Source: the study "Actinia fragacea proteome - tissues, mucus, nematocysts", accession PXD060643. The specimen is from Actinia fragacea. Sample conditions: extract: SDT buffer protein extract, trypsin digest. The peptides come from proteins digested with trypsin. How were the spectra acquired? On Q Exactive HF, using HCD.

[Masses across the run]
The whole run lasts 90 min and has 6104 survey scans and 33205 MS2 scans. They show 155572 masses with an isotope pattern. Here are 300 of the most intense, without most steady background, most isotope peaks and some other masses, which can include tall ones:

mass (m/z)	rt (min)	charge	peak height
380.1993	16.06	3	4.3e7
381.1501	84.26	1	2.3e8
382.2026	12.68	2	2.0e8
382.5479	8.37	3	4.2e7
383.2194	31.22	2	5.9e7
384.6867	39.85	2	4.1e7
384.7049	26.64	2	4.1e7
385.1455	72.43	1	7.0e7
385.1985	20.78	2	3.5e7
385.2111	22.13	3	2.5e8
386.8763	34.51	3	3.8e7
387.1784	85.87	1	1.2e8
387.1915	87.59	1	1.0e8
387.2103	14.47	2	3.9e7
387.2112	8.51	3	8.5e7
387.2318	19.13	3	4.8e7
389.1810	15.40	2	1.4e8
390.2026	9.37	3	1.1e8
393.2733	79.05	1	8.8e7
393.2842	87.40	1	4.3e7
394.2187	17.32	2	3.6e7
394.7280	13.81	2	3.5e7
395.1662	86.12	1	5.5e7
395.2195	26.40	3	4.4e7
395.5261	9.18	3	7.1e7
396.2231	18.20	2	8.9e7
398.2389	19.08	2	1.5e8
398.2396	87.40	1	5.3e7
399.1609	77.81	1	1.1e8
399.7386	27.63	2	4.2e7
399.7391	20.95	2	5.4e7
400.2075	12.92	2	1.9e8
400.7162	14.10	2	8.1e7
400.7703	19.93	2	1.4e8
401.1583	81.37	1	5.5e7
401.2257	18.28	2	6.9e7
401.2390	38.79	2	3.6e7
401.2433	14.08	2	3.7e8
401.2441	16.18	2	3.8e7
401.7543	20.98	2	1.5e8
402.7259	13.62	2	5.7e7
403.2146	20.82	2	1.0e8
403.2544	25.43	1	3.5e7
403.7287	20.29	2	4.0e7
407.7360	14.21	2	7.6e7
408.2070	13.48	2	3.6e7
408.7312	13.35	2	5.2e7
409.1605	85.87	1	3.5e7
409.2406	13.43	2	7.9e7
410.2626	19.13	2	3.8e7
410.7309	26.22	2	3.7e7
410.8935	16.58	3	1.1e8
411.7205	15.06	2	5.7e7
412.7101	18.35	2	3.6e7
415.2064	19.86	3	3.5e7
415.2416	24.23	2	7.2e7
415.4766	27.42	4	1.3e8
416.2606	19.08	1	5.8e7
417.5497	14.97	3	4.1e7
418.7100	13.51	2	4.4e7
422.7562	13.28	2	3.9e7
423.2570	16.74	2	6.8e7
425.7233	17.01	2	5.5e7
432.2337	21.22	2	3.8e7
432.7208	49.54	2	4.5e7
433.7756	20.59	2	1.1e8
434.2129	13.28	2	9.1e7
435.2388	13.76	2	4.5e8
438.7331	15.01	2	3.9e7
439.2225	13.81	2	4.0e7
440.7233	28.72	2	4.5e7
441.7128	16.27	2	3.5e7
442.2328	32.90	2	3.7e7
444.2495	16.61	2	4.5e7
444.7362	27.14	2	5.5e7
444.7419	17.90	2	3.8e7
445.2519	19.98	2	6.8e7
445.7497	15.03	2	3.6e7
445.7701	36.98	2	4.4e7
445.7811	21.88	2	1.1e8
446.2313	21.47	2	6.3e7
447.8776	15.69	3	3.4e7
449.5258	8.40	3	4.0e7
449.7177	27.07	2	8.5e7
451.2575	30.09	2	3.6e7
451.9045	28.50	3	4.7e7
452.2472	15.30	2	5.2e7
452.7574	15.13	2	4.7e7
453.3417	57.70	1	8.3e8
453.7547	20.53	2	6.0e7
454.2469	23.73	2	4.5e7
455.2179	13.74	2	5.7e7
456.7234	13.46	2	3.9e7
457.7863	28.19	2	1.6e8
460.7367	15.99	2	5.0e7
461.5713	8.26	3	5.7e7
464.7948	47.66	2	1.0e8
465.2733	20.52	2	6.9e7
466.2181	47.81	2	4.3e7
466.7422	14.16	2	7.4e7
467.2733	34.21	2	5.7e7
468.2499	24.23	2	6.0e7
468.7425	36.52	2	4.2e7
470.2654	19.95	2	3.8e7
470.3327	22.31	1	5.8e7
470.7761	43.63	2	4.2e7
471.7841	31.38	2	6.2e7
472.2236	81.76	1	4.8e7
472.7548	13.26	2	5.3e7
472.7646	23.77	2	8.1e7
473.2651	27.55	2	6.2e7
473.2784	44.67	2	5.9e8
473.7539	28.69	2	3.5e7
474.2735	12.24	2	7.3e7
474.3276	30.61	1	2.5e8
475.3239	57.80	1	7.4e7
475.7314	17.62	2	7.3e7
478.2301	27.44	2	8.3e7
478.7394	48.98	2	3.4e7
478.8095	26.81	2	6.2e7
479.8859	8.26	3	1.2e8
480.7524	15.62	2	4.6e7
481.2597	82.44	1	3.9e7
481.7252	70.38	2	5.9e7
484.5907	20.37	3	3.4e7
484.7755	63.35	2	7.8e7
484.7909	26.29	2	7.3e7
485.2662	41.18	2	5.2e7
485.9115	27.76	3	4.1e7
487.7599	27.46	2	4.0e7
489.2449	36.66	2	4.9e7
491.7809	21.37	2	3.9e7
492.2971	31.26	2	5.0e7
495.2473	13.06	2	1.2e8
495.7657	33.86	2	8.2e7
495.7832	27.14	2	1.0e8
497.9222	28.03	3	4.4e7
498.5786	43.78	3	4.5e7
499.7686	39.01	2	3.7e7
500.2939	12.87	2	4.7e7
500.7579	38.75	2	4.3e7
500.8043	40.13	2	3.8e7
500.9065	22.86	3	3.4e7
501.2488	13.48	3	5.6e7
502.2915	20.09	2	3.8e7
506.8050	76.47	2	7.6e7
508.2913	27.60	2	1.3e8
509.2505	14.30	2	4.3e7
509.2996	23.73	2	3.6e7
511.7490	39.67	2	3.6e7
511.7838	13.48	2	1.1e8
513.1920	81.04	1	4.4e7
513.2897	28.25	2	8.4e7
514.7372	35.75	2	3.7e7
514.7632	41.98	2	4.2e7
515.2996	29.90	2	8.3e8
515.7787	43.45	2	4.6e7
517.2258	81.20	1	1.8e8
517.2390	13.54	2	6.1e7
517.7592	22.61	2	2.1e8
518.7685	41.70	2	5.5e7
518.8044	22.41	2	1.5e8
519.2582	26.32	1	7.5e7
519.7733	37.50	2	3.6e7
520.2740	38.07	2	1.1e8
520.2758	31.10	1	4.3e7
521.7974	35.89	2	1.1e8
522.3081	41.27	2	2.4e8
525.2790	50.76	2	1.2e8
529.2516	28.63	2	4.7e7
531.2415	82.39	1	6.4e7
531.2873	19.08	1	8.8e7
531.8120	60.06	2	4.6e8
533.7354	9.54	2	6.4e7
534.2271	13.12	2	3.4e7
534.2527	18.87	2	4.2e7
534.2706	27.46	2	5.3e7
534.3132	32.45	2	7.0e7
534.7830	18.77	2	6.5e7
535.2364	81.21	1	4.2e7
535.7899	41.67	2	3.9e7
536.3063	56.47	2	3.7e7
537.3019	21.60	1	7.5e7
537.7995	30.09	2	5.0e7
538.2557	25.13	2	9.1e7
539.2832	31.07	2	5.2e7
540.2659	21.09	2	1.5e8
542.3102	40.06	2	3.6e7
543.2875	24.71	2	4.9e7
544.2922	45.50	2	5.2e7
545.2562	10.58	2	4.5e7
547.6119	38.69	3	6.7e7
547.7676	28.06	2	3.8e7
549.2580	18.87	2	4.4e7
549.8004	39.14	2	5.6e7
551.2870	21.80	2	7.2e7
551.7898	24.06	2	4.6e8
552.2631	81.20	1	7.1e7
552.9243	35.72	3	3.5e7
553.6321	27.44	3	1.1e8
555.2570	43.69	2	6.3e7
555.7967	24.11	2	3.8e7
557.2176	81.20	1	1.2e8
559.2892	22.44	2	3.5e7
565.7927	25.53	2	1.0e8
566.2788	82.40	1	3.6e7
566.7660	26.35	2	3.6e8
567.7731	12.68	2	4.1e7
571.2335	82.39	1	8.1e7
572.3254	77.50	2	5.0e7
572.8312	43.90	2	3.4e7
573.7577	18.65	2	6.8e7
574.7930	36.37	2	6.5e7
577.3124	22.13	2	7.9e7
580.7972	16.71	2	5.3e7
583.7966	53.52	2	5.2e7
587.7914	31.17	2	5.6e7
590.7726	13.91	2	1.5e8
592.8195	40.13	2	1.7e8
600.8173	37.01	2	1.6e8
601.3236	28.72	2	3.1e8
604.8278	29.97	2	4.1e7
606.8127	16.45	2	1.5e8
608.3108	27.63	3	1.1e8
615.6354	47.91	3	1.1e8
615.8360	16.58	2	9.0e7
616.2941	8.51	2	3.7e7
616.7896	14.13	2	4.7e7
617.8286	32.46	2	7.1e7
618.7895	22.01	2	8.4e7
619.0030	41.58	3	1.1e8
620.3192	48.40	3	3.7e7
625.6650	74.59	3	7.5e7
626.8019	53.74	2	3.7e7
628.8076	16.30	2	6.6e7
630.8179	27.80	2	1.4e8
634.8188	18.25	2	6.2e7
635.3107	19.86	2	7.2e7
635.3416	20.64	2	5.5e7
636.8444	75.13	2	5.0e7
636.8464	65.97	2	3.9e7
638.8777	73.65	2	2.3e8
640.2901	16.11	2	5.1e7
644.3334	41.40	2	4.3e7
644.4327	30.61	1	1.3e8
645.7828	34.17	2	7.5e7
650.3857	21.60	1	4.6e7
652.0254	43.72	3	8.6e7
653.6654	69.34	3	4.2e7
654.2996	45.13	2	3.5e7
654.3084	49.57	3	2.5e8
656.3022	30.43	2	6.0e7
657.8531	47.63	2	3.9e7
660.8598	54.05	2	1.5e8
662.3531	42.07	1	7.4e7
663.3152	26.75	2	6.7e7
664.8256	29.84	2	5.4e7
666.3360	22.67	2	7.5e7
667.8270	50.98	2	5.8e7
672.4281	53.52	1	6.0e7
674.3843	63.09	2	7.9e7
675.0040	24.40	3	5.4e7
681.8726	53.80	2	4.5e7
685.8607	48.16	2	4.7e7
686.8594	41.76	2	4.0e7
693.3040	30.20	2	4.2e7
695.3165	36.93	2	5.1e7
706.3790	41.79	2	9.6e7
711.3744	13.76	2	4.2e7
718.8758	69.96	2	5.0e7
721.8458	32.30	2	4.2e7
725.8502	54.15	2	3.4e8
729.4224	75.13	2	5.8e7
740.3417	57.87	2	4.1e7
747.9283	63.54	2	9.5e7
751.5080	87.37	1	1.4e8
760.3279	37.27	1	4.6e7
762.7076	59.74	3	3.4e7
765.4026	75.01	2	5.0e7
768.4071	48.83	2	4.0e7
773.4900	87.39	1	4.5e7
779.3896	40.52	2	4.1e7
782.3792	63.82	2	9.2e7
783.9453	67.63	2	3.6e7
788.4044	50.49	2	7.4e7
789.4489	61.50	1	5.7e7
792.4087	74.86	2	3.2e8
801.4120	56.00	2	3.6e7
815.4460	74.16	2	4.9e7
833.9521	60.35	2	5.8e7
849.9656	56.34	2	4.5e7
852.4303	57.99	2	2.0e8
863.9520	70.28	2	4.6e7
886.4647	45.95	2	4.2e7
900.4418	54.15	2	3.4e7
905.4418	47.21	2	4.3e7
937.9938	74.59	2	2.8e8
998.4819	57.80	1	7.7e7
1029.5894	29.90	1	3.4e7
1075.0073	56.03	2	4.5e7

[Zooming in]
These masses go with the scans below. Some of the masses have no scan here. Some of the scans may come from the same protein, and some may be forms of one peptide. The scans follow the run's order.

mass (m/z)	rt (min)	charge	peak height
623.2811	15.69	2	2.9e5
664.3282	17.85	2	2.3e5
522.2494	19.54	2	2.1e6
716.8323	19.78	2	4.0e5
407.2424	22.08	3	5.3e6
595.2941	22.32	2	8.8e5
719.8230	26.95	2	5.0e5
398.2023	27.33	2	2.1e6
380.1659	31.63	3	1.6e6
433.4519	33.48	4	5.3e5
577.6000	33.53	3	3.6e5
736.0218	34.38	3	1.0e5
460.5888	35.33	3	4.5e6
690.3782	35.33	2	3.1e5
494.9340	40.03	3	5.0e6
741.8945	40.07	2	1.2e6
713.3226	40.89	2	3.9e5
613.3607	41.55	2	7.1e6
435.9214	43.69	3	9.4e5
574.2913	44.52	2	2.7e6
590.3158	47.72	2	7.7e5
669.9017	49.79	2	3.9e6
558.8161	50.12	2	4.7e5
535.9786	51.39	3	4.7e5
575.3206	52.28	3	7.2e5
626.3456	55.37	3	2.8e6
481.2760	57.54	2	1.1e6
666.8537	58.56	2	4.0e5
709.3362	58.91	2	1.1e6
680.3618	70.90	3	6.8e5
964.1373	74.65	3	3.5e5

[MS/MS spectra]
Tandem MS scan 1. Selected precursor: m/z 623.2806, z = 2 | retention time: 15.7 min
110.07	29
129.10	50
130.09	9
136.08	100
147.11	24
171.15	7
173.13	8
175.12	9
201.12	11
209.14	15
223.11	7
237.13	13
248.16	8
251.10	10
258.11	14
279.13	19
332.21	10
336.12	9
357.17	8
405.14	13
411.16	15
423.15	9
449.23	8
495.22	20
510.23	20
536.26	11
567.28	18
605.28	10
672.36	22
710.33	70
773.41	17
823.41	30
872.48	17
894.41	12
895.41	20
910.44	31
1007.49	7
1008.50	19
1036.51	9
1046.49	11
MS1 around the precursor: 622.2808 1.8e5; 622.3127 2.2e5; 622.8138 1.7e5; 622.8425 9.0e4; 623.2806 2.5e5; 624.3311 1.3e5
Match: GDYSLSSSSNTK
Confidence: almost certain
Protein: Receptor-type tyrosine-protein phosphatase epsilon-like (LOC116292611, A0A6P8HLJ3, Actinia tenebrosa)
Peak labels:
110.07	29	?
129.10	50	y_1-H2O+
130.09	9	y_1-NH3+
136.08	100	Y immonium
147.11	24	y_1+
171.15	7	?
173.13	8	int SL-CO
175.12	9	?
201.12	11	int SL
209.14	15	?
223.11	7	int YS-CO
237.13	13	?
248.16	8	y_2+
251.10	10	int YS
258.11	14	?
279.13	19	?
332.21	10	?
336.12	9	b_3+
357.17	8	?
405.14	13	b_4-H2O+
411.16	15	?
423.15	9	b_4+
449.23	8	y_4+
495.22	20	?
510.23	20	?
536.26	11	y_5+
567.28	18	?
605.28	10	y_6-H2O+
672.36	22	?
710.33	70	y_7+
773.41	17	?
823.41	30	y_8+
872.48	17	?
894.41	12	?
895.41	20	?
910.44	31	y_9+
1007.49	7	?
1008.50	19	?
1036.51	9	?
1046.49	11	?

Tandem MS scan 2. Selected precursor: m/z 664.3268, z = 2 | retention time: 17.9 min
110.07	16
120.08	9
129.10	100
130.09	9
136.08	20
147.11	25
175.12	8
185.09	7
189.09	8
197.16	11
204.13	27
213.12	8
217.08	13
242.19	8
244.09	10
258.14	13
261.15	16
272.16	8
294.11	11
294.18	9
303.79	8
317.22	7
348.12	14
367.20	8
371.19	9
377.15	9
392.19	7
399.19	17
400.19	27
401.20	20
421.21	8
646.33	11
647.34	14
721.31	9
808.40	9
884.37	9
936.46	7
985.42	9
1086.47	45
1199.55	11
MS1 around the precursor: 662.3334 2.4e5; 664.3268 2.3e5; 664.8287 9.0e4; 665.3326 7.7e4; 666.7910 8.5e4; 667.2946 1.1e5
Match: KITTYEEAMNK
Confidence: almost certain
Protein: Coiled-coil domain-containing protein 151-like (LOC116308129, A0A6P8J9D0, Actinia tenebrosa)
Peak labels:
110.07	16	?
120.08	9	?
129.10	100	y_1-H2O+
130.09	9	y_1-NH3+
136.08	20	Y immonium
147.11	25	y_1+
175.12	8	?
185.09	7	?
189.09	8	?
197.16	11	?
204.13	27	?
213.12	8	?
217.08	13	?
242.19	8	b_2+
244.09	10	?
258.14	13	?
261.15	16	y_2+
272.16	8	?
294.11	11	?
294.18	9	?
303.79	8	?
317.22	7	?
348.12	14	?
367.20	8	?
371.19	9	?
377.15	9	?
392.19	7	y_3+
399.19	17	?
400.19	27	?
401.20	20	?
421.21	8	?
646.33	11	?
647.34	14	?
721.31	9	y_6+
808.40	9	?
884.37	9	y_7+
936.46	7	b_8+
985.42	9	y_8+
1086.47	45	y_9+
1199.55	11	y_10+

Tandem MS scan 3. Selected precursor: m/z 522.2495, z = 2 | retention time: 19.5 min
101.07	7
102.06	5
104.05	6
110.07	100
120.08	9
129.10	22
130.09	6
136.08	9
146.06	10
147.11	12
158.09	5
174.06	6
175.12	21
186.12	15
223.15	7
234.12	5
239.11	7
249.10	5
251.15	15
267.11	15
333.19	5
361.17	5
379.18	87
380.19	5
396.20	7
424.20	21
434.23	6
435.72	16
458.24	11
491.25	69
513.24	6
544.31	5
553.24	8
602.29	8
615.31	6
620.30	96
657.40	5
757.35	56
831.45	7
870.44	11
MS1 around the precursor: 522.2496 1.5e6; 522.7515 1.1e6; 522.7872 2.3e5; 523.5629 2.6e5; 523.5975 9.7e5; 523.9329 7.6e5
Match: (+42.01)-MLHEGGTTR
Confidence: almost certain
Protein: Coiled-coil domain-containing protein 151-like (LOC116308129, A0A6P8J9D0, Actinia tenebrosa)
Peak labels:
101.07	7	?
102.06	5	E immonium
104.05	6	M immonium
110.07	100	H immonium
120.08	9	?
129.10	22	?
130.09	6	?
136.08	9	?
146.06	10	a_1+
147.11	12	?
158.09	5	y_1-NH3+
174.06	6	b_1+
175.12	21	y_1+
186.12	15	?
223.15	7	int LH-CO
234.12	5	?
239.11	7	int HE-CO
249.10	5	int HE-H2O
251.15	15	int LH
267.11	15	int HE
333.19	5	?
361.17	5	?
379.18	87	y_7++
380.19	5	int LHE
396.20	7	a_3+
424.20	21	b_3+
434.23	6	y_4+
435.72	16	y_8++
458.24	11	?
491.25	69	y_5+
513.24	6	prec-H2O++
544.31	5	?
553.24	8	b_4+
602.29	8	y_6-H2O+
615.31	6	?
620.30	96	y_6+
657.40	5	?
757.35	56	y_7+
831.45	7	?
870.44	11	y_8+

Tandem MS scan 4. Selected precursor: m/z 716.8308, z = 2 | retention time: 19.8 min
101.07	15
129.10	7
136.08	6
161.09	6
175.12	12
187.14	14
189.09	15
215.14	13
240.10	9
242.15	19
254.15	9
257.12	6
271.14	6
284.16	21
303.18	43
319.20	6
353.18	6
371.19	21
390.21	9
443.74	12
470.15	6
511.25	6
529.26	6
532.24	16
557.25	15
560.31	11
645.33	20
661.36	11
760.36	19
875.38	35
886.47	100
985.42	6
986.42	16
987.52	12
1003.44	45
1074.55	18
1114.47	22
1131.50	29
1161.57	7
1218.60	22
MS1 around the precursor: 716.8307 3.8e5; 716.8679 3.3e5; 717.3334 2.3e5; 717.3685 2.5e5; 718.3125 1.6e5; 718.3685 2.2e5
Match: TSLQQDDLNDQR
Confidence: highly likely
Protein: Coiled-coil domain-containing protein 151-like (LOC116308129, A0A6P8J9D0, Actinia tenebrosa)
Peak labels:
101.07	15	Q immonium
129.10	7	?
136.08	6	?
161.09	6	a_2+
175.12	12	y_1+
187.14	14	?
189.09	15	b_2+
215.14	13	?
240.10	9	?
242.15	19	int LQ
254.15	9	?
257.12	6	int QQ
271.14	6	?
284.16	21	b_3-H2O+
303.18	43	y_2+
319.20	6	?
353.18	6	?
371.19	21	?
390.21	9	?
443.74	12	?
470.15	6	?
511.25	6	?
529.26	6	?
532.24	16	y_4+
557.25	15	y_9-H2O++
560.31	11	?
645.33	20	y_5+
661.36	11	?
760.36	19	y_6+
875.38	35	y_7+
886.47	100	?
985.42	6	y_8-H2O+
986.42	16	y_8-NH3+
987.52	12	?
1003.44	45	y_8+
1074.55	18	?
1114.47	22	y_9-NH3+
1131.50	29	y_9+
1161.57	7	?
1218.60	22	?

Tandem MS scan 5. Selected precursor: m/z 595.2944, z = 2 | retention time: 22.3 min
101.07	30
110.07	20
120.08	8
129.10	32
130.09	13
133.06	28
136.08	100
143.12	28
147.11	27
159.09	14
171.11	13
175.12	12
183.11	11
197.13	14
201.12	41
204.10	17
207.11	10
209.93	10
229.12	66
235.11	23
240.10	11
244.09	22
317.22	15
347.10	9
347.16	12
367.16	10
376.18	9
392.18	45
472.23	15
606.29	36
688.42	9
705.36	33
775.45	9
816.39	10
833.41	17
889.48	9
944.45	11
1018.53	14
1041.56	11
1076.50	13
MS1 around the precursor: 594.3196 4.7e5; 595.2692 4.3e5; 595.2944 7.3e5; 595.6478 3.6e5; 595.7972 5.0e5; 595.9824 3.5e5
Match: LDQQVC(+57.02)EGIK
Confidence: almost certain
Protein: Coiled-coil domain-containing protein 151-like (LOC116308129, A0A6P8J9D0, Actinia tenebrosa)
Peak labels:
101.07	30	Q immonium
110.07	20	?
120.08	8	?
129.10	32	y_1-H2O+
130.09	13	y_1-NH3+
133.06	28	?
136.08	100	?
143.12	28	?
147.11	27	y_1+
159.09	14	?
171.11	13	?
175.12	12	?
183.11	11	?
197.13	14	?
201.12	41	a_2+
204.10	17	?
207.11	10	?
209.93	10	?
229.12	66	b_2+
235.11	23	?
240.10	11	?
244.09	22	?
317.22	15	y_3+
347.10	9	int C(+57.02)EG
347.16	12	?
367.16	10	?
376.18	9	?
392.18	45	?
472.23	15	y_8-H2O++
606.29	36	y_5+
688.42	9	?
705.36	33	y_6+
775.45	9	?
816.39	10	y_7-NH3+
833.41	17	y_7+
889.48	9	?
944.45	11	y_8-NH3+
1018.53	14	?
1041.56	11	?
1076.50	13	y_9+

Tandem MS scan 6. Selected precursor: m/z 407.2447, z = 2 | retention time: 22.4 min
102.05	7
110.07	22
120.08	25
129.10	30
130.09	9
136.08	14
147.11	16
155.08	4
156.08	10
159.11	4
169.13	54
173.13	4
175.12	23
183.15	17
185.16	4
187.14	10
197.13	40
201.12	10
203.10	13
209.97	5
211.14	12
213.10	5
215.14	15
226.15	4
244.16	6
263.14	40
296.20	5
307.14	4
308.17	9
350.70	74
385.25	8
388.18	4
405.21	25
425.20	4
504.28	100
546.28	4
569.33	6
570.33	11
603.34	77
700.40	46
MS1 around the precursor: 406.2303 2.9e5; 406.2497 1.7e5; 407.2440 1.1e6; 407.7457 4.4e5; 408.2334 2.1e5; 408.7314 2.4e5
Match: LPVVTER
Confidence: highly likely
Protein: Coiled-coil domain-containing protein 151-like (LOC116308129, A0A6P8J9D0, Actinia tenebrosa)
Peak labels:
102.05	7	E immonium
110.07	22	?
120.08	25	?
129.10	30	?
130.09	9	?
136.08	14	?
147.11	16	?
155.08	4	?
156.08	10	?
159.11	4	?
169.13	54	int PV-CO
173.13	4	int VT-CO
175.12	23	y_1+
183.15	17	a_2+
185.16	4	?
187.14	10	?
197.13	40	int PV
201.12	10	int VT
203.10	13	?
209.97	5	?
211.14	12	b_2+
213.10	5	?
215.14	15	?
226.15	4	?
244.16	6	?
263.14	40	?
296.20	5	int PVV
307.14	4	?
308.17	9	?
350.70	74	y_6++
385.25	8	?
388.18	4	y_3-NH3+
405.21	25	y_3+
425.20	4	?
504.28	100	y_4+
546.28	4	?
569.33	6	?
570.33	11	?
603.34	77	y_5+
700.40	46	y_6+

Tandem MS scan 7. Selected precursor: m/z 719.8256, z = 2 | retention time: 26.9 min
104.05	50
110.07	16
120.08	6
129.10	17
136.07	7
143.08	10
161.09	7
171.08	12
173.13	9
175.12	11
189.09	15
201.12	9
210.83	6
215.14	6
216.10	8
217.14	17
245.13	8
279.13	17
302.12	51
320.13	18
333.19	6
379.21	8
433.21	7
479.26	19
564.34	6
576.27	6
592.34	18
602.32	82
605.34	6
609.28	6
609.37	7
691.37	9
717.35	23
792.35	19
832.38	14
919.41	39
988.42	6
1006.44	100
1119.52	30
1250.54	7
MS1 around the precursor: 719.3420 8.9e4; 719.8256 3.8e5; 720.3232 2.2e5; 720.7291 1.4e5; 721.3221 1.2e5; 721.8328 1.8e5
Match: STMLSSDDPTASAR
Confidence: almost certain
Protein: Eukaryotic translation initiation factor 3 subunit M (LOC116304035, A0A6P8IRN8, Actinia tenebrosa)
Peak labels:
104.05	50	M immonium
110.07	16	?
120.08	6	?
129.10	17	?
136.07	7	?
143.08	10	?
161.09	7	a_2+
171.08	12	b_2-H2O+
173.13	9	int LS-CO
175.12	11	y_1+
189.09	15	b_2+
201.12	9	int LS
210.83	6	?
215.14	6	?
216.10	8	?
217.14	17	int ML-CO
245.13	8	int ML
279.13	17	?
302.12	51	b_3-H2O+
320.13	18	b_3+
333.19	6	y_3+
379.21	8	?
433.21	7	b_4+
479.26	19	?
564.34	6	?
576.27	6	?
592.34	18	?
602.32	82	y_6+
605.34	6	?
609.28	6	?
609.37	7	?
691.37	9	?
717.35	23	y_7+
792.35	19	?
832.38	14	y_8+
919.41	39	y_9+
988.42	6	y_10-H2O+
1006.44	100	y_10+
1119.52	30	y_11+
1250.54	7	?

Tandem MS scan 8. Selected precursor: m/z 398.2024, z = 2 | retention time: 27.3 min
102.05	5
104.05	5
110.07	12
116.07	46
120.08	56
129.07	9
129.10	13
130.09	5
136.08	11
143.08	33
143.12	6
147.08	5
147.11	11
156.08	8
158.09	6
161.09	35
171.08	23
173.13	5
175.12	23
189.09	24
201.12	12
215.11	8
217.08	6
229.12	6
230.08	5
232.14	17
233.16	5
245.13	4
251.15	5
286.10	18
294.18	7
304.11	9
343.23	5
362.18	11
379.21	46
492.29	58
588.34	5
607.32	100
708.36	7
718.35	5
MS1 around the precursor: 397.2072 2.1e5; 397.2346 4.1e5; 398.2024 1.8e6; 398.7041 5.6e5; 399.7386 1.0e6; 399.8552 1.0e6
Match: STDLFGR
Confidence: almost certain
Protein: RNA helicase (LOC116303995, A0A6P8IRB1, Actinia tenebrosa)
Peak labels:
102.05	5	?
104.05	5	?
110.07	12	?
116.07	46	?
120.08	56	F immonium
129.07	9	?
129.10	13	?
130.09	5	?
136.08	11	?
143.08	33	?
143.12	6	?
147.08	5	?
147.11	11	?
156.08	8	?
158.09	6	y_1-NH3+
161.09	35	a_2+
171.08	23	b_2-H2O+
173.13	5	?
175.12	23	y_1+
189.09	24	b_2+
201.12	12	int DL-CO
215.11	8	y_2-NH3+
217.08	6	int TD
229.12	6	int DL
230.08	5	?
232.14	17	y_2+
233.16	5	?
245.13	4	?
251.15	5	?
286.10	18	b_3-H2O+
294.18	7	?
304.11	9	b_3+
343.23	5	?
362.18	11	y_3-NH3+
379.21	46	y_3+
492.29	58	y_4+
588.34	5	?
607.32	100	y_5+
708.36	7	y_6+
718.35	5	?

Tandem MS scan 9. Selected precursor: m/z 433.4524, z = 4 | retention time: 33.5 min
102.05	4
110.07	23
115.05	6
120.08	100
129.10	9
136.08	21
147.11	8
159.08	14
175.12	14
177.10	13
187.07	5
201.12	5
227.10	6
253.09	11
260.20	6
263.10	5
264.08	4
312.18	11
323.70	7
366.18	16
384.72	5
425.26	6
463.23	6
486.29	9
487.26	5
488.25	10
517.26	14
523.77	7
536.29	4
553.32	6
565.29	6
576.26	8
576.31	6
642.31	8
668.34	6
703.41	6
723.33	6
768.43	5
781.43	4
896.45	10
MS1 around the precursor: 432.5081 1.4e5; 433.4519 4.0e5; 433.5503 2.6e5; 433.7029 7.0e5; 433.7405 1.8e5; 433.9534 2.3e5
Match: GGFDASYHDLDQIHR
Confidence: almost certain
Protein: Carboxypeptidase B-like (LOC116306475, A0A6P8IYZ4, Actinia tenebrosa)
Peak labels:
102.05	4	?
110.07	23	H immonium
115.05	6	b_2+
120.08	100	F immonium
129.10	9	?
136.08	21	Y immonium
147.11	8	?
159.08	14	int AS
175.12	14	y_1+
177.10	13	?
187.07	5	int DA
201.12	5	?
227.10	6	?
253.09	11	int HD
260.20	6	?
263.10	5	int FD
264.08	4	?
312.18	11	y_2+
323.70	7	?
366.18	16	int HDL
384.72	5	?
425.26	6	y_3+
463.23	6	?
486.29	9	?
487.26	5	?
488.25	10	?
517.26	14	y_8++
523.77	7	?
536.29	4	?
553.32	6	y_4+
565.29	6	?
576.26	8	?
576.31	6	?
642.31	8	y_10++
668.34	6	y_5+
703.41	6	?
723.33	6	?
768.43	5	?
781.43	4	y_6+
896.45	10	y_7+

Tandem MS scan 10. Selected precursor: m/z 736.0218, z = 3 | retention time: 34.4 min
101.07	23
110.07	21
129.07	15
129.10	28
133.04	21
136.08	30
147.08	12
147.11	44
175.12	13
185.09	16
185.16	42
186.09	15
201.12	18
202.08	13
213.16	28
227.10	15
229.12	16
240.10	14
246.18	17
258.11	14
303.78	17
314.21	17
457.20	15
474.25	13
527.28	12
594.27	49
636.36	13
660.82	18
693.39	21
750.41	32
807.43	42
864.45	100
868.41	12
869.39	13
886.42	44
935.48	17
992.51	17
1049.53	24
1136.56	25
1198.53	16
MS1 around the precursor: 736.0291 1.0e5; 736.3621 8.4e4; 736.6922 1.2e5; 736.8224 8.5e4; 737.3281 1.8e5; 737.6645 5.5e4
Match: LVGQEGSSNPTSGGAGGGGGSFVVK
Confidence: highly likely
Protein: Uncharacterized protein LOC116295397 (LOC116295397, A0A6P8HUT3, Actinia tenebrosa)
Peak labels:
101.07	23	Q immonium
110.07	21	?
129.07	15	int GA
129.10	28	y_1-H2O+
133.04	21	?
136.08	30	?
147.08	12	?
147.11	44	y_1+
175.12	13	?
185.09	16	?
185.16	42	a_2+
186.09	15	int GQ
201.12	18	?
202.08	13	int SN
213.16	28	b_2+
227.10	15	?
229.12	16	?
240.10	14	int QE-H2O
246.18	17	y_2+
258.11	14	int QE
303.78	17	?
314.21	17	?
457.20	15	?
474.25	13	?
527.28	12	b_5+
594.27	49	?
636.36	13	y_6+
660.82	18	?
693.39	21	y_7+
750.41	32	y_8+
807.43	42	y_9+
864.45	100	y_10+
868.41	12	?
869.39	13	?
886.42	44	?
935.48	17	y_11+
992.51	17	y_12+
1049.53	24	y_13+
1136.56	25	y_14+
1198.53	16	?

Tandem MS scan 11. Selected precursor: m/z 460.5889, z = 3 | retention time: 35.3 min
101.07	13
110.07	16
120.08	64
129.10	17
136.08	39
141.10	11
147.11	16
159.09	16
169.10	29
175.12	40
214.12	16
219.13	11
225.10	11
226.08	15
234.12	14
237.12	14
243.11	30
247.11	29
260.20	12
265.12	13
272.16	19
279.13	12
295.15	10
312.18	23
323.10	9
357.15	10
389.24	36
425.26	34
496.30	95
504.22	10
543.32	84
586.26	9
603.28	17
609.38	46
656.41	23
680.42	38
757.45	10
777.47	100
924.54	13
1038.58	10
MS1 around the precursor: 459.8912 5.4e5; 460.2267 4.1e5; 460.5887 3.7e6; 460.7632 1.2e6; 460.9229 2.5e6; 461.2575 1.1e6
Match: VNQNFPAIAIHR
Confidence: almost certain
Protein: RNA helicase (LOC116303995, A0A6P8IRB1, Actinia tenebrosa)
Peak labels:
101.07	13	Q immonium
110.07	16	H immonium
120.08	64	F immonium
129.10	17	?
136.08	39	?
141.10	11	int PA-CO
147.11	16	?
159.09	16	?
169.10	29	int PA
175.12	40	y_1+
214.12	16	b_2+
219.13	11	?
225.10	11	?
226.08	15	?
234.12	14	?
237.12	14	?
243.11	30	int NQ
247.11	29	?
260.20	12	?
265.12	13	?
272.16	19	?
279.13	12	?
295.15	10	y_2-NH3+
312.18	23	y_2+
323.10	9	?
357.15	10	int NQN
389.24	36	y_7++
425.26	34	y_3+
496.30	95	y_4+
504.22	10	int NQNF
543.32	84	?
586.26	9	b_5-NH3+
603.28	17	b_5+
609.38	46	y_5+
656.41	23	?
680.42	38	y_6+
757.45	10	?
777.47	100	y_7+
924.54	13	y_8+
1038.58	10	y_9+

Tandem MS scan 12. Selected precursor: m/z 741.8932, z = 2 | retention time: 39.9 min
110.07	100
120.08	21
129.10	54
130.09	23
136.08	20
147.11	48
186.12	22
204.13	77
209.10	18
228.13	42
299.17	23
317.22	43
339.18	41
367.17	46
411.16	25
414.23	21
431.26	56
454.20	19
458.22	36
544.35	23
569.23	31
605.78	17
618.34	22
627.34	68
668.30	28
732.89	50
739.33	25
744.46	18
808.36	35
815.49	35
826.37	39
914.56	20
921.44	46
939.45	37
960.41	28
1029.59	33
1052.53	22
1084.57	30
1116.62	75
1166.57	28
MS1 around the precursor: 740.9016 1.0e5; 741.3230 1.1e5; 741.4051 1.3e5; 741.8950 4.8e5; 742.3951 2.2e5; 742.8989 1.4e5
Match: ASAHSDVASIINLGK
Confidence: almost certain
Protein: Carboxypeptidase B-like (LOC116306475, A0A6P8IYZ4, Actinia tenebrosa)
Peak labels:
110.07	100	H immonium
120.08	21	?
129.10	54	y_1-H2O+
130.09	23	y_1-NH3+
136.08	20	?
147.11	48	y_1+
186.12	22	y_2-H2O+
204.13	77	y_2+
209.10	18	int AH
228.13	42	int IN
299.17	23	?
317.22	43	y_3+
339.18	41	a_4+
367.17	46	b_4+
411.16	25	int AHSD
414.23	21	y_4-NH3+
431.26	56	y_4+
454.20	19	b_5+
458.22	36	?
544.35	23	?
569.23	31	b_6+
605.78	17	?
618.34	22	y_12-H2O++
627.34	68	y_12++
668.30	28	b_7+
732.89	50	prec-H2O++
739.33	25	b_8+
744.46	18	y_7+
808.36	35	b_9-H2O+
815.49	35	y_8+
826.37	39	b_9+
914.56	20	y_9+
921.44	46	b_10-H2O+
939.45	37	b_10+
960.41	28	?
1029.59	33	y_10+
1052.53	22	b_11+
1084.57	30	?
1116.62	75	y_11+
1166.57	28	b_12+

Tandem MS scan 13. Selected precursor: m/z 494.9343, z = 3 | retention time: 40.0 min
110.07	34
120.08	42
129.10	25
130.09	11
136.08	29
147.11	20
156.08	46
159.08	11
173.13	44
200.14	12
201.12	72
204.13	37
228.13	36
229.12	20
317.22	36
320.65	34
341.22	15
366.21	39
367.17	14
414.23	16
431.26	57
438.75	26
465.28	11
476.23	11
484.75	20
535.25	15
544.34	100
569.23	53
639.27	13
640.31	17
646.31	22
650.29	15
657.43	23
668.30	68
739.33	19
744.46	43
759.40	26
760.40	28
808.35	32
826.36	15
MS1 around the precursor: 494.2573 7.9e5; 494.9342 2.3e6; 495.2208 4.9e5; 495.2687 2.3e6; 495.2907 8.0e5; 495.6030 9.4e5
Same neutral mass as scan 12, at another charge and at about the same time. Shared peaks include scan 12's b_7+, b_8+, b_9+, y_1+, y_2+, y_3+, y_4+ and y_7+.
Match: ASAHSDVASIINLGK
Confidence: almost certain
Protein: Carboxypeptidase B-like (LOC116306475, A0A6P8IYZ4, Actinia tenebrosa)
Peak labels:
110.07	34	H immonium
120.08	42	?
129.10	25	y_1-H2O+
130.09	11	y_1-NH3+
136.08	29	?
147.11	20	y_1+
156.08	46	?
159.08	11	b_2+
173.13	44	int SI-CO
200.14	12	int IN-CO
201.12	72	int SI
204.13	37	y_2+
228.13	36	int IN
229.12	20	?
317.22	36	y_3+
320.65	34	?
341.22	15	int IIN
366.21	39	?
367.17	14	b_4+
414.23	16	y_4-NH3+
431.26	57	y_4+
438.75	26	?
465.28	11	?
476.23	11	?
484.75	20	?
535.25	15	?
544.34	100	y_5+
569.23	53	b_6+
639.27	13	?
640.31	17	a_7+
646.31	22	?
650.29	15	b_7-H2O+
657.43	23	y_6+
668.30	68	b_7+
739.33	19	b_8+
744.46	43	y_7+
759.40	26	?
760.40	28	?
808.35	32	b_9-H2O+
826.36	15	b_9+

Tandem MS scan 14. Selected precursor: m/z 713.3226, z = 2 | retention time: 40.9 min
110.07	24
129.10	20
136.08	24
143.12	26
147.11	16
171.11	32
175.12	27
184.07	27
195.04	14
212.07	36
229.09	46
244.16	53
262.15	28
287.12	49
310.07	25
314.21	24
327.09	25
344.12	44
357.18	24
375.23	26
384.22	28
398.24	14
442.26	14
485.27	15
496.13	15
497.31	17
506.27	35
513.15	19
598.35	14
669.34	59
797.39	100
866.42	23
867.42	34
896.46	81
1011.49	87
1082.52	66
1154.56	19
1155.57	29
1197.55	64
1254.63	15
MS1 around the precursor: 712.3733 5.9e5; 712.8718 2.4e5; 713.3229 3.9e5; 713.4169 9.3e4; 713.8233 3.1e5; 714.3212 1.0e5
Match: NNDADVQYMLSR
Confidence: almost certain
Protein: Carboxypeptidase B-like (LOC116306475, A0A6P8IYZ4, Actinia tenebrosa)
Peak labels:
110.07	24	?
129.10	20	?
136.08	24	Y immonium
143.12	26	?
147.11	16	?
171.11	32	?
175.12	27	y_1+
184.07	27	?
195.04	14	?
212.07	36	b_2-NH3+
229.09	46	b_2+
244.16	53	?
262.15	28	y_2+
287.12	49	?
310.07	25	?
314.21	24	?
327.09	25	b_3-NH3+
344.12	44	b_3+
357.18	24	?
375.23	26	y_3+
384.22	28	?
398.24	14	?
442.26	14	?
485.27	15	?
496.13	15	?
497.31	17	?
506.27	35	y_4+
513.15	19	b_5-NH3+
598.35	14	?
669.34	59	y_5+
797.39	100	y_6+
866.42	23	?
867.42	34	?
896.46	81	y_7+
1011.49	87	y_8+
1082.52	66	y_9+
1154.56	19	?
1155.57	29	?
1197.55	64	y_10+
1254.63	15	?

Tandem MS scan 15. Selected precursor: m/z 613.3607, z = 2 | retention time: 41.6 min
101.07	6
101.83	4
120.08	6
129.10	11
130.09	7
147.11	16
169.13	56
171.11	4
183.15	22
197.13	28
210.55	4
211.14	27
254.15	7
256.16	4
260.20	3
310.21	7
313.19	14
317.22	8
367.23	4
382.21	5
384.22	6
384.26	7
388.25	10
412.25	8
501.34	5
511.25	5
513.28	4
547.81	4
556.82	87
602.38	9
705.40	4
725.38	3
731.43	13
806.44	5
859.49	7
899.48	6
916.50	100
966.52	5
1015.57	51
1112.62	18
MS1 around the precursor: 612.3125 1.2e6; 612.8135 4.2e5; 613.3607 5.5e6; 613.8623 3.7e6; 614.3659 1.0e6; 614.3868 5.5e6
Match: IPVGQETLAGLK
Confidence: almost certain
Protein: Carboxypeptidase B-like (LOC116306475, A0A6P8IYZ4, Actinia tenebrosa)
Peak labels:
101.07	6	Q immonium
101.83	4	?
120.08	6	?
129.10	11	y_1-H2O+
130.09	7	y_1-NH3+
147.11	16	y_1+
169.13	56	int PV-CO
171.11	4	int GL
183.15	22	a_2+
197.13	28	int PV
210.55	4	?
211.14	27	b_2+
254.15	7	int PVG
256.16	4	?
260.20	3	y_2+
310.21	7	b_3+
313.19	14	?
317.22	8	y_3+
367.23	4	b_4+
382.21	5	int PVGQ
384.22	6	?
384.26	7	?
388.25	10	y_4+
412.25	8	?
501.34	5	y_5+
511.25	5	int PVGQE
513.28	4	?
547.81	4	y_11-H2O++
556.82	87	y_11++
602.38	9	y_6+
705.40	4	?
725.38	3	b_7+
731.43	13	y_7+
806.44	5	?
859.49	7	y_8+
899.48	6	y_9-NH3+
916.50	100	y_9+
966.52	5	b_10+
1015.57	51	y_10+
1112.62	18	y_11+

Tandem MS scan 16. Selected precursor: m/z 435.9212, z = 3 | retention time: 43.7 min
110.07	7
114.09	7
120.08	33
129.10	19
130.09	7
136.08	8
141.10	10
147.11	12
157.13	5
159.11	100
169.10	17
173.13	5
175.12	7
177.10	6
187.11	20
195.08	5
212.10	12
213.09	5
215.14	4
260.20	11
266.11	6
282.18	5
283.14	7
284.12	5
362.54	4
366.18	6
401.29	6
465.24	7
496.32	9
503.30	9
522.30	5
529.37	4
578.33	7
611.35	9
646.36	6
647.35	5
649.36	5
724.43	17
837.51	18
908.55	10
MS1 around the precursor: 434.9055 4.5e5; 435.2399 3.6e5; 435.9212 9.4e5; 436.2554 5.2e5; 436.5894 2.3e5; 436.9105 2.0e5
Match: SVNPAILDHVLK
Confidence: almost certain
Protein: Sperm-associated antigen 17-like (LOC116302462, A0A6P8ILX3, Actinia tenebrosa)
Peak labels:
110.07	7	H immonium
114.09	7	?
120.08	33	?
129.10	19	y_1-H2O+
130.09	7	y_1-NH3+
136.08	8	?
141.10	10	?
147.11	12	y_1+
157.13	5	?
159.11	100	a_2+
169.10	17	b_2-H2O+
173.13	5	?
175.12	7	?
177.10	6	?
187.11	20	b_2+
195.08	5	?
212.10	12	int NP
213.09	5	?
215.14	4	?
260.20	11	y_2+
266.11	6	?
282.18	5	int PAI
283.14	7	b_3-H2O+
284.12	5	b_3-NH3+
362.54	4	?
366.18	6	int LDH
401.29	6	?
465.24	7	b_9-H2O++
496.32	9	y_4+
503.30	9	y_9++
522.30	5	?
529.37	4	?
578.33	7	?
611.35	9	y_5+
646.36	6	?
647.35	5	int PAILDH
649.36	5	?
724.43	17	y_6+
837.51	18	y_7+
908.55	10	y_8+

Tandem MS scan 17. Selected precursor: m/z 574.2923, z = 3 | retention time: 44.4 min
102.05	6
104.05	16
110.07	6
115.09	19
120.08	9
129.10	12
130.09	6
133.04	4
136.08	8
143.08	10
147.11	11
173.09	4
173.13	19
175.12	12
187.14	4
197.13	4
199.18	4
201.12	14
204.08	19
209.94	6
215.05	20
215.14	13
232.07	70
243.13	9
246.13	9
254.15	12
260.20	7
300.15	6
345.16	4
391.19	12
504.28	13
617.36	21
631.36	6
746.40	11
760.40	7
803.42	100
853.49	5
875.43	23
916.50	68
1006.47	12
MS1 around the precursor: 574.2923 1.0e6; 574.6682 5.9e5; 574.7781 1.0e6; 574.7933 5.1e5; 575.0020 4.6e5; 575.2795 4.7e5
Match: EAELKAAMDELEELK selected as M+2
Confidence: highly likely
Protein: Coiled-coil domain-containing protein 151-like (LOC116308129, A0A6P8J9D0, Actinia tenebrosa)
Peak labels:
102.05	6	a_1+
104.05	16	M immonium
110.07	6	?
115.09	19	?
120.08	9	?
129.10	12	y_1-H2O+
130.09	6	y_1-NH3+
133.04	4	?
136.08	8	?
143.08	10	?
147.11	11	y_1+
173.09	4	a_2+
173.13	19	?
175.12	12	?
187.14	4	?
197.13	4	?
199.18	4	?
201.12	14	?
204.08	19	?
209.94	6	?
215.05	20	?
215.14	13	?
232.07	70	?
243.13	9	?
246.13	9	?
254.15	12	?
260.20	7	y_2+
300.15	6	?
345.16	4	?
391.19	12	?
504.28	13	?
617.36	21	?
631.36	6	y_5+
746.40	11	?
760.40	7	y_6+
803.42	100	?
853.49	5	?
875.43	23	y_7+
916.50	68	?
1006.47	12	y_8+

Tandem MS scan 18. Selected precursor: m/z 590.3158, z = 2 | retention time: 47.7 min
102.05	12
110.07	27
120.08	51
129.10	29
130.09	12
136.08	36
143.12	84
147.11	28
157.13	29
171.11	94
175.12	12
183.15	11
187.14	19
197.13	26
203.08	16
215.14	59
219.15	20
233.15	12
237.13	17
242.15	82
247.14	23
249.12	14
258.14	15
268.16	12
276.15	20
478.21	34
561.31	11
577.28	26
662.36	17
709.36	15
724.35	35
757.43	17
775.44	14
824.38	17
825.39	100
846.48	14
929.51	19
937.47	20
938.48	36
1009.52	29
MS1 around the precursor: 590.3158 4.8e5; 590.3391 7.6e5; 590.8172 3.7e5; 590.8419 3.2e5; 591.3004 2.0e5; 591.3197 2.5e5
Match: GLAITFVSDEK
Confidence: almost certain
Protein: RNA helicase (LOC116303995, A0A6P8IRB1, Actinia tenebrosa)
Peak labels:
102.05	12	E immonium
110.07	27	?
120.08	51	F immonium
129.10	29	y_1-H2O+
130.09	12	y_1-NH3+
136.08	36	?
143.12	84	a_2+
147.11	28	y_1+
157.13	29	?
171.11	94	b_2+
175.12	12	?
183.15	11	?
187.14	19	int IT-CO
197.13	26	int IT-H2O
203.08	16	?
215.14	59	int IT
219.15	20	int FV-CO
233.15	12	?
237.13	17	?
242.15	82	b_3+
247.14	23	int FV
249.12	14	int TF
258.14	15	y_2-H2O+
268.16	12	?
276.15	20	y_2+
478.21	34	y_4+
561.31	11	?
577.28	26	y_5+
662.36	17	?
709.36	15	?
724.35	35	y_6+
757.43	17	?
775.44	14	?
824.38	17	?
825.39	100	y_7+
846.48	14	?
929.51	19	?
937.47	20	?
938.48	36	y_8+
1009.52	29	y_9+

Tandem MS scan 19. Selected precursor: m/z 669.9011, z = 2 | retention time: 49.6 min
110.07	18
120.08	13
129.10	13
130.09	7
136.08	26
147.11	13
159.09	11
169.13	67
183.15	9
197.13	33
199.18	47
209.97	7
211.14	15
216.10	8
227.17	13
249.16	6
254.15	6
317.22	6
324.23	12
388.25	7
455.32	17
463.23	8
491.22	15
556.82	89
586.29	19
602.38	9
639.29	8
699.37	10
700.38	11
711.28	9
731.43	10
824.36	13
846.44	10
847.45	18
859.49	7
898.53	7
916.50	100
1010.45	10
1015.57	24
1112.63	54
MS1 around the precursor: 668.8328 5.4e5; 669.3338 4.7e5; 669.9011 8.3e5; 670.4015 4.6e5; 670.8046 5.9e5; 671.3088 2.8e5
Relative to scan 15, the neutral mass is about 113.08 Da heavier. The peaks in common include scan 15's y_4+, y_6+, y_7+, y_8+, y_9+, y_10+, y_11+ and y_11++. Shifted by that mass: that scan's b_2+ to 324.23 (b_3+ here).
Match: IIPVGQETLAGLK
Confidence: almost certain
Protein: Carboxypeptidase B-like (LOC116306475, A0A6P8IYZ4, Actinia tenebrosa)
Peak labels:
110.07	18	?
120.08	13	?
129.10	13	y_1-H2O+
130.09	7	y_1-NH3+
136.08	26	?
147.11	13	y_1+
159.09	11	?
169.13	67	int PV-CO
183.15	9	int IP-CO
197.13	33	int PV
199.18	47	a_2+
209.97	7	?
211.14	15	int IP
216.10	8	?
227.17	13	b_2+
249.16	6	?
254.15	6	int PVG
317.22	6	y_3+
324.23	12	b_3+
388.25	7	y_4+
455.32	17	?
463.23	8	?
491.22	15	?
556.82	89	y_11++
586.29	19	?
602.38	9	y_6+
639.29	8	?
699.37	10	?
700.38	11	?
711.28	9	?
731.43	10	y_7+
824.36	13	?
846.44	10	?
847.45	18	?
859.49	7	y_8+
898.53	7	?
916.50	100	y_9+
1010.45	10	?
1015.57	24	y_10+
1112.63	54	y_11+

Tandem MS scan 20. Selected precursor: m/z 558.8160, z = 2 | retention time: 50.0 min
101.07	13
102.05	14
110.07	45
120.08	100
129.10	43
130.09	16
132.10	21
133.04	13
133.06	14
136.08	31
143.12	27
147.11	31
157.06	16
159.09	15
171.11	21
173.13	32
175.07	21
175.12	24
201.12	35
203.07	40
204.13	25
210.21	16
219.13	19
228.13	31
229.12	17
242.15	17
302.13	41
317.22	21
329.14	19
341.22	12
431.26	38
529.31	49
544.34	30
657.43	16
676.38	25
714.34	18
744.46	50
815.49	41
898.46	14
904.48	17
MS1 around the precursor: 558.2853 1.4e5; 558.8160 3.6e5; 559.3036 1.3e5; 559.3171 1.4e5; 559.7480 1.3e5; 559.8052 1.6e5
Against scan 12, the neutral mass is about 366.15 Da lighter. Shared peaks include scan 12's y_1+, y_2+, y_3+, y_4+, y_7+ and y_8+.
Match: SDVASIINLGK
Confidence: almost certain
Protein: Carboxypeptidase B-like (LOC116306475, A0A6P8IYZ4, Actinia tenebrosa)
Peak labels:
101.07	13	?
102.05	14	?
110.07	45	?
120.08	100	?
129.10	43	y_1-H2O+
130.09	16	y_1-NH3+
132.10	21	?
133.04	13	?
133.06	14	?
136.08	31	?
143.12	27	?
147.11	31	y_1+
157.06	16	?
159.09	15	?
171.11	21	?
173.13	32	?
175.07	21	a_2+
175.12	24	?
201.12	35	?
203.07	40	b_2+
204.13	25	y_2+
210.21	16	?
219.13	19	?
228.13	31	?
229.12	17	?
242.15	17	?
302.13	41	b_3+
317.22	21	y_3+
329.14	19	?
341.22	12	int IIN
431.26	38	y_4+
529.31	49	?
544.34	30	y_5+
657.43	16	y_6+
676.38	25	?
714.34	18	?
744.46	50	y_7+
815.49	41	y_8+
898.46	14	?
904.48	17	?

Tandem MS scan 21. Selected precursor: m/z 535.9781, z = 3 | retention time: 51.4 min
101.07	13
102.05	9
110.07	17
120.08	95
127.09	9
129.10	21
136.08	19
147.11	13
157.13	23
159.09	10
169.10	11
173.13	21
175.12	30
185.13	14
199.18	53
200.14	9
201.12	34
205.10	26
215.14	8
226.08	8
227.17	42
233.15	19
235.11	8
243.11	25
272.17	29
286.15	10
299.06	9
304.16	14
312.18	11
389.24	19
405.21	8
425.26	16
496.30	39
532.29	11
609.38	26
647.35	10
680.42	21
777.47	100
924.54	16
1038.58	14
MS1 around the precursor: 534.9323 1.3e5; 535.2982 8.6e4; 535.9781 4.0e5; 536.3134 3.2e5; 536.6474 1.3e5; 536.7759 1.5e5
Compared with scan 11, this peptide measures about 226.17 Da heavier. Recurring here: that scan's y_3+, y_4+, y_5+, y_6+, y_7+, y_7++, y_8+ and y_9+.
Match: LLVNQNFPAIAIHR
Confidence: almost certain
Protein: RNA helicase (LOC116303995, A0A6P8IRB1, Actinia tenebrosa)
Peak labels:
101.07	13	Q immonium
102.05	9	?
110.07	17	H immonium
120.08	95	F immonium
127.09	9	?
129.10	21	?
136.08	19	?
147.11	13	?
157.13	23	int AI-CO
159.09	10	?
169.10	11	int PA
173.13	21	?
175.12	30	y_1+
185.13	14	int AI
199.18	53	a_2+
200.14	9	?
201.12	34	?
205.10	26	?
215.14	8	?
226.08	8	?
227.17	42	b_2+
233.15	19	?
235.11	8	?
243.11	25	int NQ
272.17	29	?
286.15	10	?
299.06	9	?
304.16	14	?
312.18	11	y_2+
389.24	19	y_7++
405.21	8	?
425.26	16	y_3+
496.30	39	y_4+
532.29	11	?
609.38	26	y_5+
647.35	10	?
680.42	21	y_6+
777.47	100	y_7+
924.54	16	y_8+
1038.58	14	y_9+

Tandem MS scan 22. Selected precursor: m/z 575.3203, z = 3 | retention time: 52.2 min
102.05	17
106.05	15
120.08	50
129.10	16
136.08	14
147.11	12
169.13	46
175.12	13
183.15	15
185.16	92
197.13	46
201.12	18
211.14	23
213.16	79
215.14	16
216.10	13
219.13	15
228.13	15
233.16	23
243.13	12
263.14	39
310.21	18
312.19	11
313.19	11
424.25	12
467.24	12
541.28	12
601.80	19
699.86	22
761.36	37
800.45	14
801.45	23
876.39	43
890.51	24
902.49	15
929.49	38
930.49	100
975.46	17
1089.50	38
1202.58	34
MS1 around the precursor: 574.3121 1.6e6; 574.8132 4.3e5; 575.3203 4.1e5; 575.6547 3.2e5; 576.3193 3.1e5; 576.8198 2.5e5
Match: VILPVLNVDGYQHTR
Confidence: almost certain
Protein: Carboxypeptidase B-like (LOC116306475, A0A6P8IYZ4, Actinia tenebrosa)
Peak labels:
102.05	17	?
106.05	15	?
120.08	50	?
129.10	16	?
136.08	14	Y immonium
147.11	12	?
169.13	46	?
175.12	13	y_1+
183.15	15	?
185.16	92	a_2+
197.13	46	?
201.12	18	?
211.14	23	?
213.16	79	b_2+
215.14	16	?
216.10	13	?
219.13	15	?
228.13	15	?
233.16	23	?
243.13	12	?
263.14	39	?
310.21	18	int LPV
312.19	11	?
313.19	11	?
424.25	12	int PVLN
467.24	12	?
541.28	12	y_4+
601.80	19	y_10++
699.86	22	y_12++
761.36	37	y_6+
800.45	14	?
801.45	23	?
876.39	43	y_7+
890.51	24	?
902.49	15	?
929.49	38	?
930.49	100	?
975.46	17	y_8+
1089.50	38	y_9+
1202.58	34	y_10+

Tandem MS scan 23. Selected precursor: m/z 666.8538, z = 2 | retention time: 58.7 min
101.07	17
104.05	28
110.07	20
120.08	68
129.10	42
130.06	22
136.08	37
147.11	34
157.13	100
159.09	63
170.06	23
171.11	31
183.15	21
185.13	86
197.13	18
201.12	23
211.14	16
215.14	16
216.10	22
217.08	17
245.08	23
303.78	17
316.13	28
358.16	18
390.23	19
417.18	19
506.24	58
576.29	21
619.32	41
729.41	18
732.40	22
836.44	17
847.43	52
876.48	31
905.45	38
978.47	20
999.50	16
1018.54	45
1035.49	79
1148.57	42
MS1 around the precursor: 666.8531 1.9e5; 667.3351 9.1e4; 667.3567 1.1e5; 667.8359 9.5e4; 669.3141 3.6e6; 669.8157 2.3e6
Match: AILGMDIIC(+57.02)QAK
Confidence: almost certain
Protein: RNA helicase (LOC116303995, A0A6P8IRB1, Actinia tenebrosa)
Peak labels:
101.07	17	Q immonium
104.05	28	M immonium
110.07	20	?
120.08	68	?
129.10	42	y_1-H2O+
130.06	22	?
136.08	37	?
147.11	34	y_1+
157.13	100	a_2+
159.09	63	?
170.06	23	?
171.11	31	int LG
183.15	21	?
185.13	86	b_2+
197.13	18	?
201.12	23	y_2-NH3+
211.14	16	?
215.14	16	?
216.10	22	?
217.08	17	?
245.08	23	?
303.78	17	?
316.13	28	?
358.16	18	?
390.23	19	?
417.18	19	int LGMD
506.24	58	y_4+
576.29	21	?
619.32	41	y_5+
729.41	18	?
732.40	22	y_6+
836.44	17	?
847.43	52	y_7+
876.48	31	?
905.45	38	?
978.47	20	y_8+
999.50	16	?
1018.54	45	?
1035.49	79	y_9+
1148.57	42	y_10+

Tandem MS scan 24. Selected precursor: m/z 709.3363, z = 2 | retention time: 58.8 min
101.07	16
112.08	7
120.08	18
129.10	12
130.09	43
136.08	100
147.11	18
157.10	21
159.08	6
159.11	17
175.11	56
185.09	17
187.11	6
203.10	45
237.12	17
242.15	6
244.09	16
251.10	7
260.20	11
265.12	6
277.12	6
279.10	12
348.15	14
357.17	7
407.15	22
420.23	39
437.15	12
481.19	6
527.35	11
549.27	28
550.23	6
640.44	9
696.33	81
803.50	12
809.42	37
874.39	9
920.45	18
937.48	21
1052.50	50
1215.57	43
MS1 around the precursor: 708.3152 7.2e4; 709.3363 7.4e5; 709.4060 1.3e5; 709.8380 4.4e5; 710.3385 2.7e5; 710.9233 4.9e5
Match: TTYDQIFEC(+57.02)LK
Confidence: almost certain
Protein: Coiled-coil domain-containing protein 151-like (LOC116308129, A0A6P8J9D0, Actinia tenebrosa)
Peak labels:
101.07	16	Q immonium
112.08	7	?
120.08	18	F immonium
129.10	12	y_1-H2O+
130.09	43	y_1-NH3+
136.08	100	Y immonium
147.11	18	y_1+
157.10	21	?
159.08	6	?
159.11	17	?
175.11	56	a_2+
185.09	17	b_2-H2O+
187.11	6	?
203.10	45	b_2+
237.12	17	int TY-CO
242.15	6	int QI
244.09	16	int DQ
251.10	7	int YD-CO
260.20	11	y_2+
265.12	6	int TY
277.12	6	int FE
279.10	12	int YD
348.15	14	b_3-H2O+
357.17	7	int DQI
407.15	22	int YDQ
420.23	39	y_3+
437.15	12	int FEC(+57.02)
481.19	6	b_4+
527.35	11	?
549.27	28	y_4+
550.23	6	int IFEC(+57.02)
640.44	9	?
696.33	81	y_5+
803.50	12	?
809.42	37	y_6+
874.39	9	?
920.45	18	y_7-NH3+
937.48	21	y_7+
1052.50	50	y_8+
1215.57	43	y_9+

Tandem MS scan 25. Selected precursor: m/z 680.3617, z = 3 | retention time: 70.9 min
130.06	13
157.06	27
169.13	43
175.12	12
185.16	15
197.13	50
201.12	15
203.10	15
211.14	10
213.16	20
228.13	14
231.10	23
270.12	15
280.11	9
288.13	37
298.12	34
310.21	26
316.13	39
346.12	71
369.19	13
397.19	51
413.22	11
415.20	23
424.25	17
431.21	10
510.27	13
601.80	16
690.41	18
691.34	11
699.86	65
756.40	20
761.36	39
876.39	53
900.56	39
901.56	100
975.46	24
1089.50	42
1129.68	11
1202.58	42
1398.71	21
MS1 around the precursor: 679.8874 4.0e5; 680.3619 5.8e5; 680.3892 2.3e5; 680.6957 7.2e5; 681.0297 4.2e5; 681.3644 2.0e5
Relative to scan 22, this peptide measures about 315.12 Da heavier. The peaks in common include that scan's y_1+, y_6+, y_7+, y_8+, y_9+, y_10+, y_10++ and y_12++.
Match: EWVILPVLNVDGYQHTR
Confidence: almost certain
Protein: Carboxypeptidase B-like (LOC116306475, A0A6P8IYZ4, Actinia tenebrosa)
Peak labels:
130.06	13	?
157.06	27	?
169.13	43	int PV-CO
175.12	12	y_1+
185.16	15	int VI-CO
197.13	50	int PV
201.12	15	?
203.10	15	?
211.14	10	int LP
213.16	20	int VI
228.13	14	int LN
231.10	23	?
270.12	15	?
280.11	9	?
288.13	37	a_2+
298.12	34	b_2-H2O+
310.21	26	int LPV
316.13	39	b_2+
346.12	71	?
369.19	13	?
397.19	51	b_3-H2O+
413.22	11	y_3+
415.20	23	b_3+
424.25	17	int PVLN
431.21	10	?
510.27	13	b_4-H2O+
601.80	16	y_10++
690.41	18	?
691.34	11	y_12-NH3++
699.86	65	y_12++
756.40	20	y_13++
761.36	39	y_6+
876.39	53	y_7+
900.56	39	?
901.56	100	?
975.46	24	y_8+
1089.50	42	y_9+
1129.68	11	?
1202.58	42	y_10+
1398.71	21	y_12+

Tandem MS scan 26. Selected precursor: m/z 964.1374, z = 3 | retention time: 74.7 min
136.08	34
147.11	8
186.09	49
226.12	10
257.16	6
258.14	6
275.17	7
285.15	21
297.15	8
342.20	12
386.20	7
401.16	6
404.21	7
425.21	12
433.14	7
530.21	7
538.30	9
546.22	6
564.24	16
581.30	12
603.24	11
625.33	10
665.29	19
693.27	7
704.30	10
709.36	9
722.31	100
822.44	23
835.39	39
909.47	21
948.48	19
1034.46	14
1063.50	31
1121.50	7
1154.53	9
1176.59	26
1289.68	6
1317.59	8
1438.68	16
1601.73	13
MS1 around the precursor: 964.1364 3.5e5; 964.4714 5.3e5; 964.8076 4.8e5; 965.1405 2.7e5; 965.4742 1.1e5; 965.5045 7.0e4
Match: GQVPQAQLSPTSDEYILDLLGTC(+57.02)EQK
Confidence: almost certain
Protein: Coiled-coil domain-containing protein 151-like (LOC116308129, A0A6P8J9D0, Actinia tenebrosa)
Peak labels:
136.08	34	Y immonium
147.11	8	y_1+
186.09	49	b_2+
226.12	10	int PQ
257.16	6	a_3+
258.14	6	y_2-NH3+
275.17	7	y_2+
285.15	21	b_3+
297.15	8	int PQA
342.20	12	int ILD
386.20	7	y_3-H2O+
401.16	6	int PTSD
404.21	7	y_3+
425.21	12	int PQAQ
433.14	7	?
530.21	7	int PTSDE
538.30	9	int PQAQL
546.22	6	?
564.24	16	y_4+
581.30	12	b_6+
603.24	11	?
625.33	10	int PQAQLS
665.29	19	y_5+
693.27	7	int PTSDEY
704.30	10	y_6-H2O+
709.36	9	b_7+
722.31	100	y_6+
822.44	23	b_8+
835.39	39	y_7+
909.47	21	b_9+
948.48	19	y_8+
1034.46	14	?
1063.50	31	y_9+
1121.50	7	?
1154.53	9	?
1176.59	26	y_10+
1289.68	6	?
1317.59	8	?
1438.68	16	b_14+
1601.73	13	b_15+

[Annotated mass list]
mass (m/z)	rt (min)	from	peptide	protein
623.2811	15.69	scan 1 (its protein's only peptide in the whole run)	GDYSLSSSSNTK	Receptor-type tyrosine-protein phosphatase epsilon-like (A0A6P8HLJ3) (rests on one peptide)
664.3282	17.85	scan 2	KITTYEEAMNK	Coiled-coil domain-containing protein 151-like (A0A6P8J9D0)
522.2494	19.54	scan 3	(+42.01)-MLHEGGTTR	Coiled-coil domain-containing protein 151-like (A0A6P8J9D0)
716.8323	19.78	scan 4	TSLQQDDLNDQR	Coiled-coil domain-containing protein 151-like (A0A6P8J9D0)
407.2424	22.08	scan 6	LPVVTER	Coiled-coil domain-containing protein 151-like (A0A6P8J9D0)
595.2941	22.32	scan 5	LDQQVC(+57.02)EGIK	Coiled-coil domain-containing protein 151-like (A0A6P8J9D0)
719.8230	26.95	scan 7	STMLSSDDPTASAR	Eukaryotic translation initiation factor 3 subunit M (A0A6P8IRN8)
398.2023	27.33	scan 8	STDLFGR	RNA helicase (A0A6P8IRB1)
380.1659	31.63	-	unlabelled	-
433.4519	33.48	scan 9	GGFDASYHDLDQIHR	Carboxypeptidase B-like (A0A6P8IYZ4)
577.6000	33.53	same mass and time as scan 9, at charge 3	GGFDASYHDLDQIHR	Carboxypeptidase B-like (A0A6P8IYZ4)
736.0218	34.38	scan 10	LVGQEGSSNPTSGGAGGGGGSFVVK	Uncharacterized protein LOC116295397 (A0A6P8HUT3)
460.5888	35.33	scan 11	VNQNFPAIAIHR	RNA helicase (A0A6P8IRB1)
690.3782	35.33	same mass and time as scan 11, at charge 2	VNQNFPAIAIHR	RNA helicase (A0A6P8IRB1)
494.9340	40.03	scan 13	ASAHSDVASIINLGK	Carboxypeptidase B-like (A0A6P8IYZ4)
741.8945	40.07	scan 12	ASAHSDVASIINLGK	Carboxypeptidase B-like (A0A6P8IYZ4)
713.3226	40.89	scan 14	NNDADVQYMLSR	Carboxypeptidase B-like (A0A6P8IYZ4)
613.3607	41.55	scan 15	IPVGQETLAGLK	Carboxypeptidase B-like (A0A6P8IYZ4)
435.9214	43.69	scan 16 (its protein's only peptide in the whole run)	SVNPAILDHVLK	Sperm-associated antigen 17-like (A0A6P8ILX3) (rests on one peptide)
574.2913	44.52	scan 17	EAELKAAMDELEELK selected as M+2	Coiled-coil domain-containing protein 151-like (A0A6P8J9D0)
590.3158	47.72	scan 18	GLAITFVSDEK	RNA helicase (A0A6P8IRB1)
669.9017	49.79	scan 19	IIPVGQETLAGLK	Carboxypeptidase B-like (A0A6P8IYZ4)
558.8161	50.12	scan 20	SDVASIINLGK	Carboxypeptidase B-like (A0A6P8IYZ4)
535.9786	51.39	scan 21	LLVNQNFPAIAIHR	RNA helicase (A0A6P8IRB1)
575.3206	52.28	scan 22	VILPVLNVDGYQHTR	Carboxypeptidase B-like (A0A6P8IYZ4)
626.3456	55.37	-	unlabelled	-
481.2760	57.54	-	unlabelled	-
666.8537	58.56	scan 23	AILGMDIIC(+57.02)QAK	RNA helicase (A0A6P8IRB1)
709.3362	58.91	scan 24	TTYDQIFEC(+57.02)LK	Coiled-coil domain-containing protein 151-like (A0A6P8J9D0)
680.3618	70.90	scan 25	EWVILPVLNVDGYQHTR	Carboxypeptidase B-like (A0A6P8IYZ4)
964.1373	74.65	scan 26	GQVPQAQLSPTSDEYILDLLGTC(+57.02)EQK	Coiled-coil domain-containing protein 151-like (A0A6P8J9D0)

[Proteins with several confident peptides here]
- Scans 2, 3, 4, 5, 6, 17, 24 and 26: 8 peptides of Coiled-coil domain-containing protein 151-like (LOC116308129, A0A6P8J9D0, Actinia tenebrosa). These scans cover residues 1-9, 98-107, 176-186, 200-214, 273-284, 295-305, 425-450 and 492-498 of its 546 residues.
- Scans 8, 11, 18, 21 and 23: 5 peptides of RNA helicase (LOC116303995, A0A6P8IRB1, Actinia tenebrosa). These scans cover residues 81-92, 308-321, 345-351 and 387-397 of its 430 residues.
- Scans 9, 12, 13, 14, 15, 19, 20, 22 and 25: 8 peptides of Carboxypeptidase B-like (LOC116306475, A0A6P8IYZ4, Actinia tenebrosa). These scans cover residues 110-124, 130-144, 195-206, 208-224 and 391-403 of its 410 residues.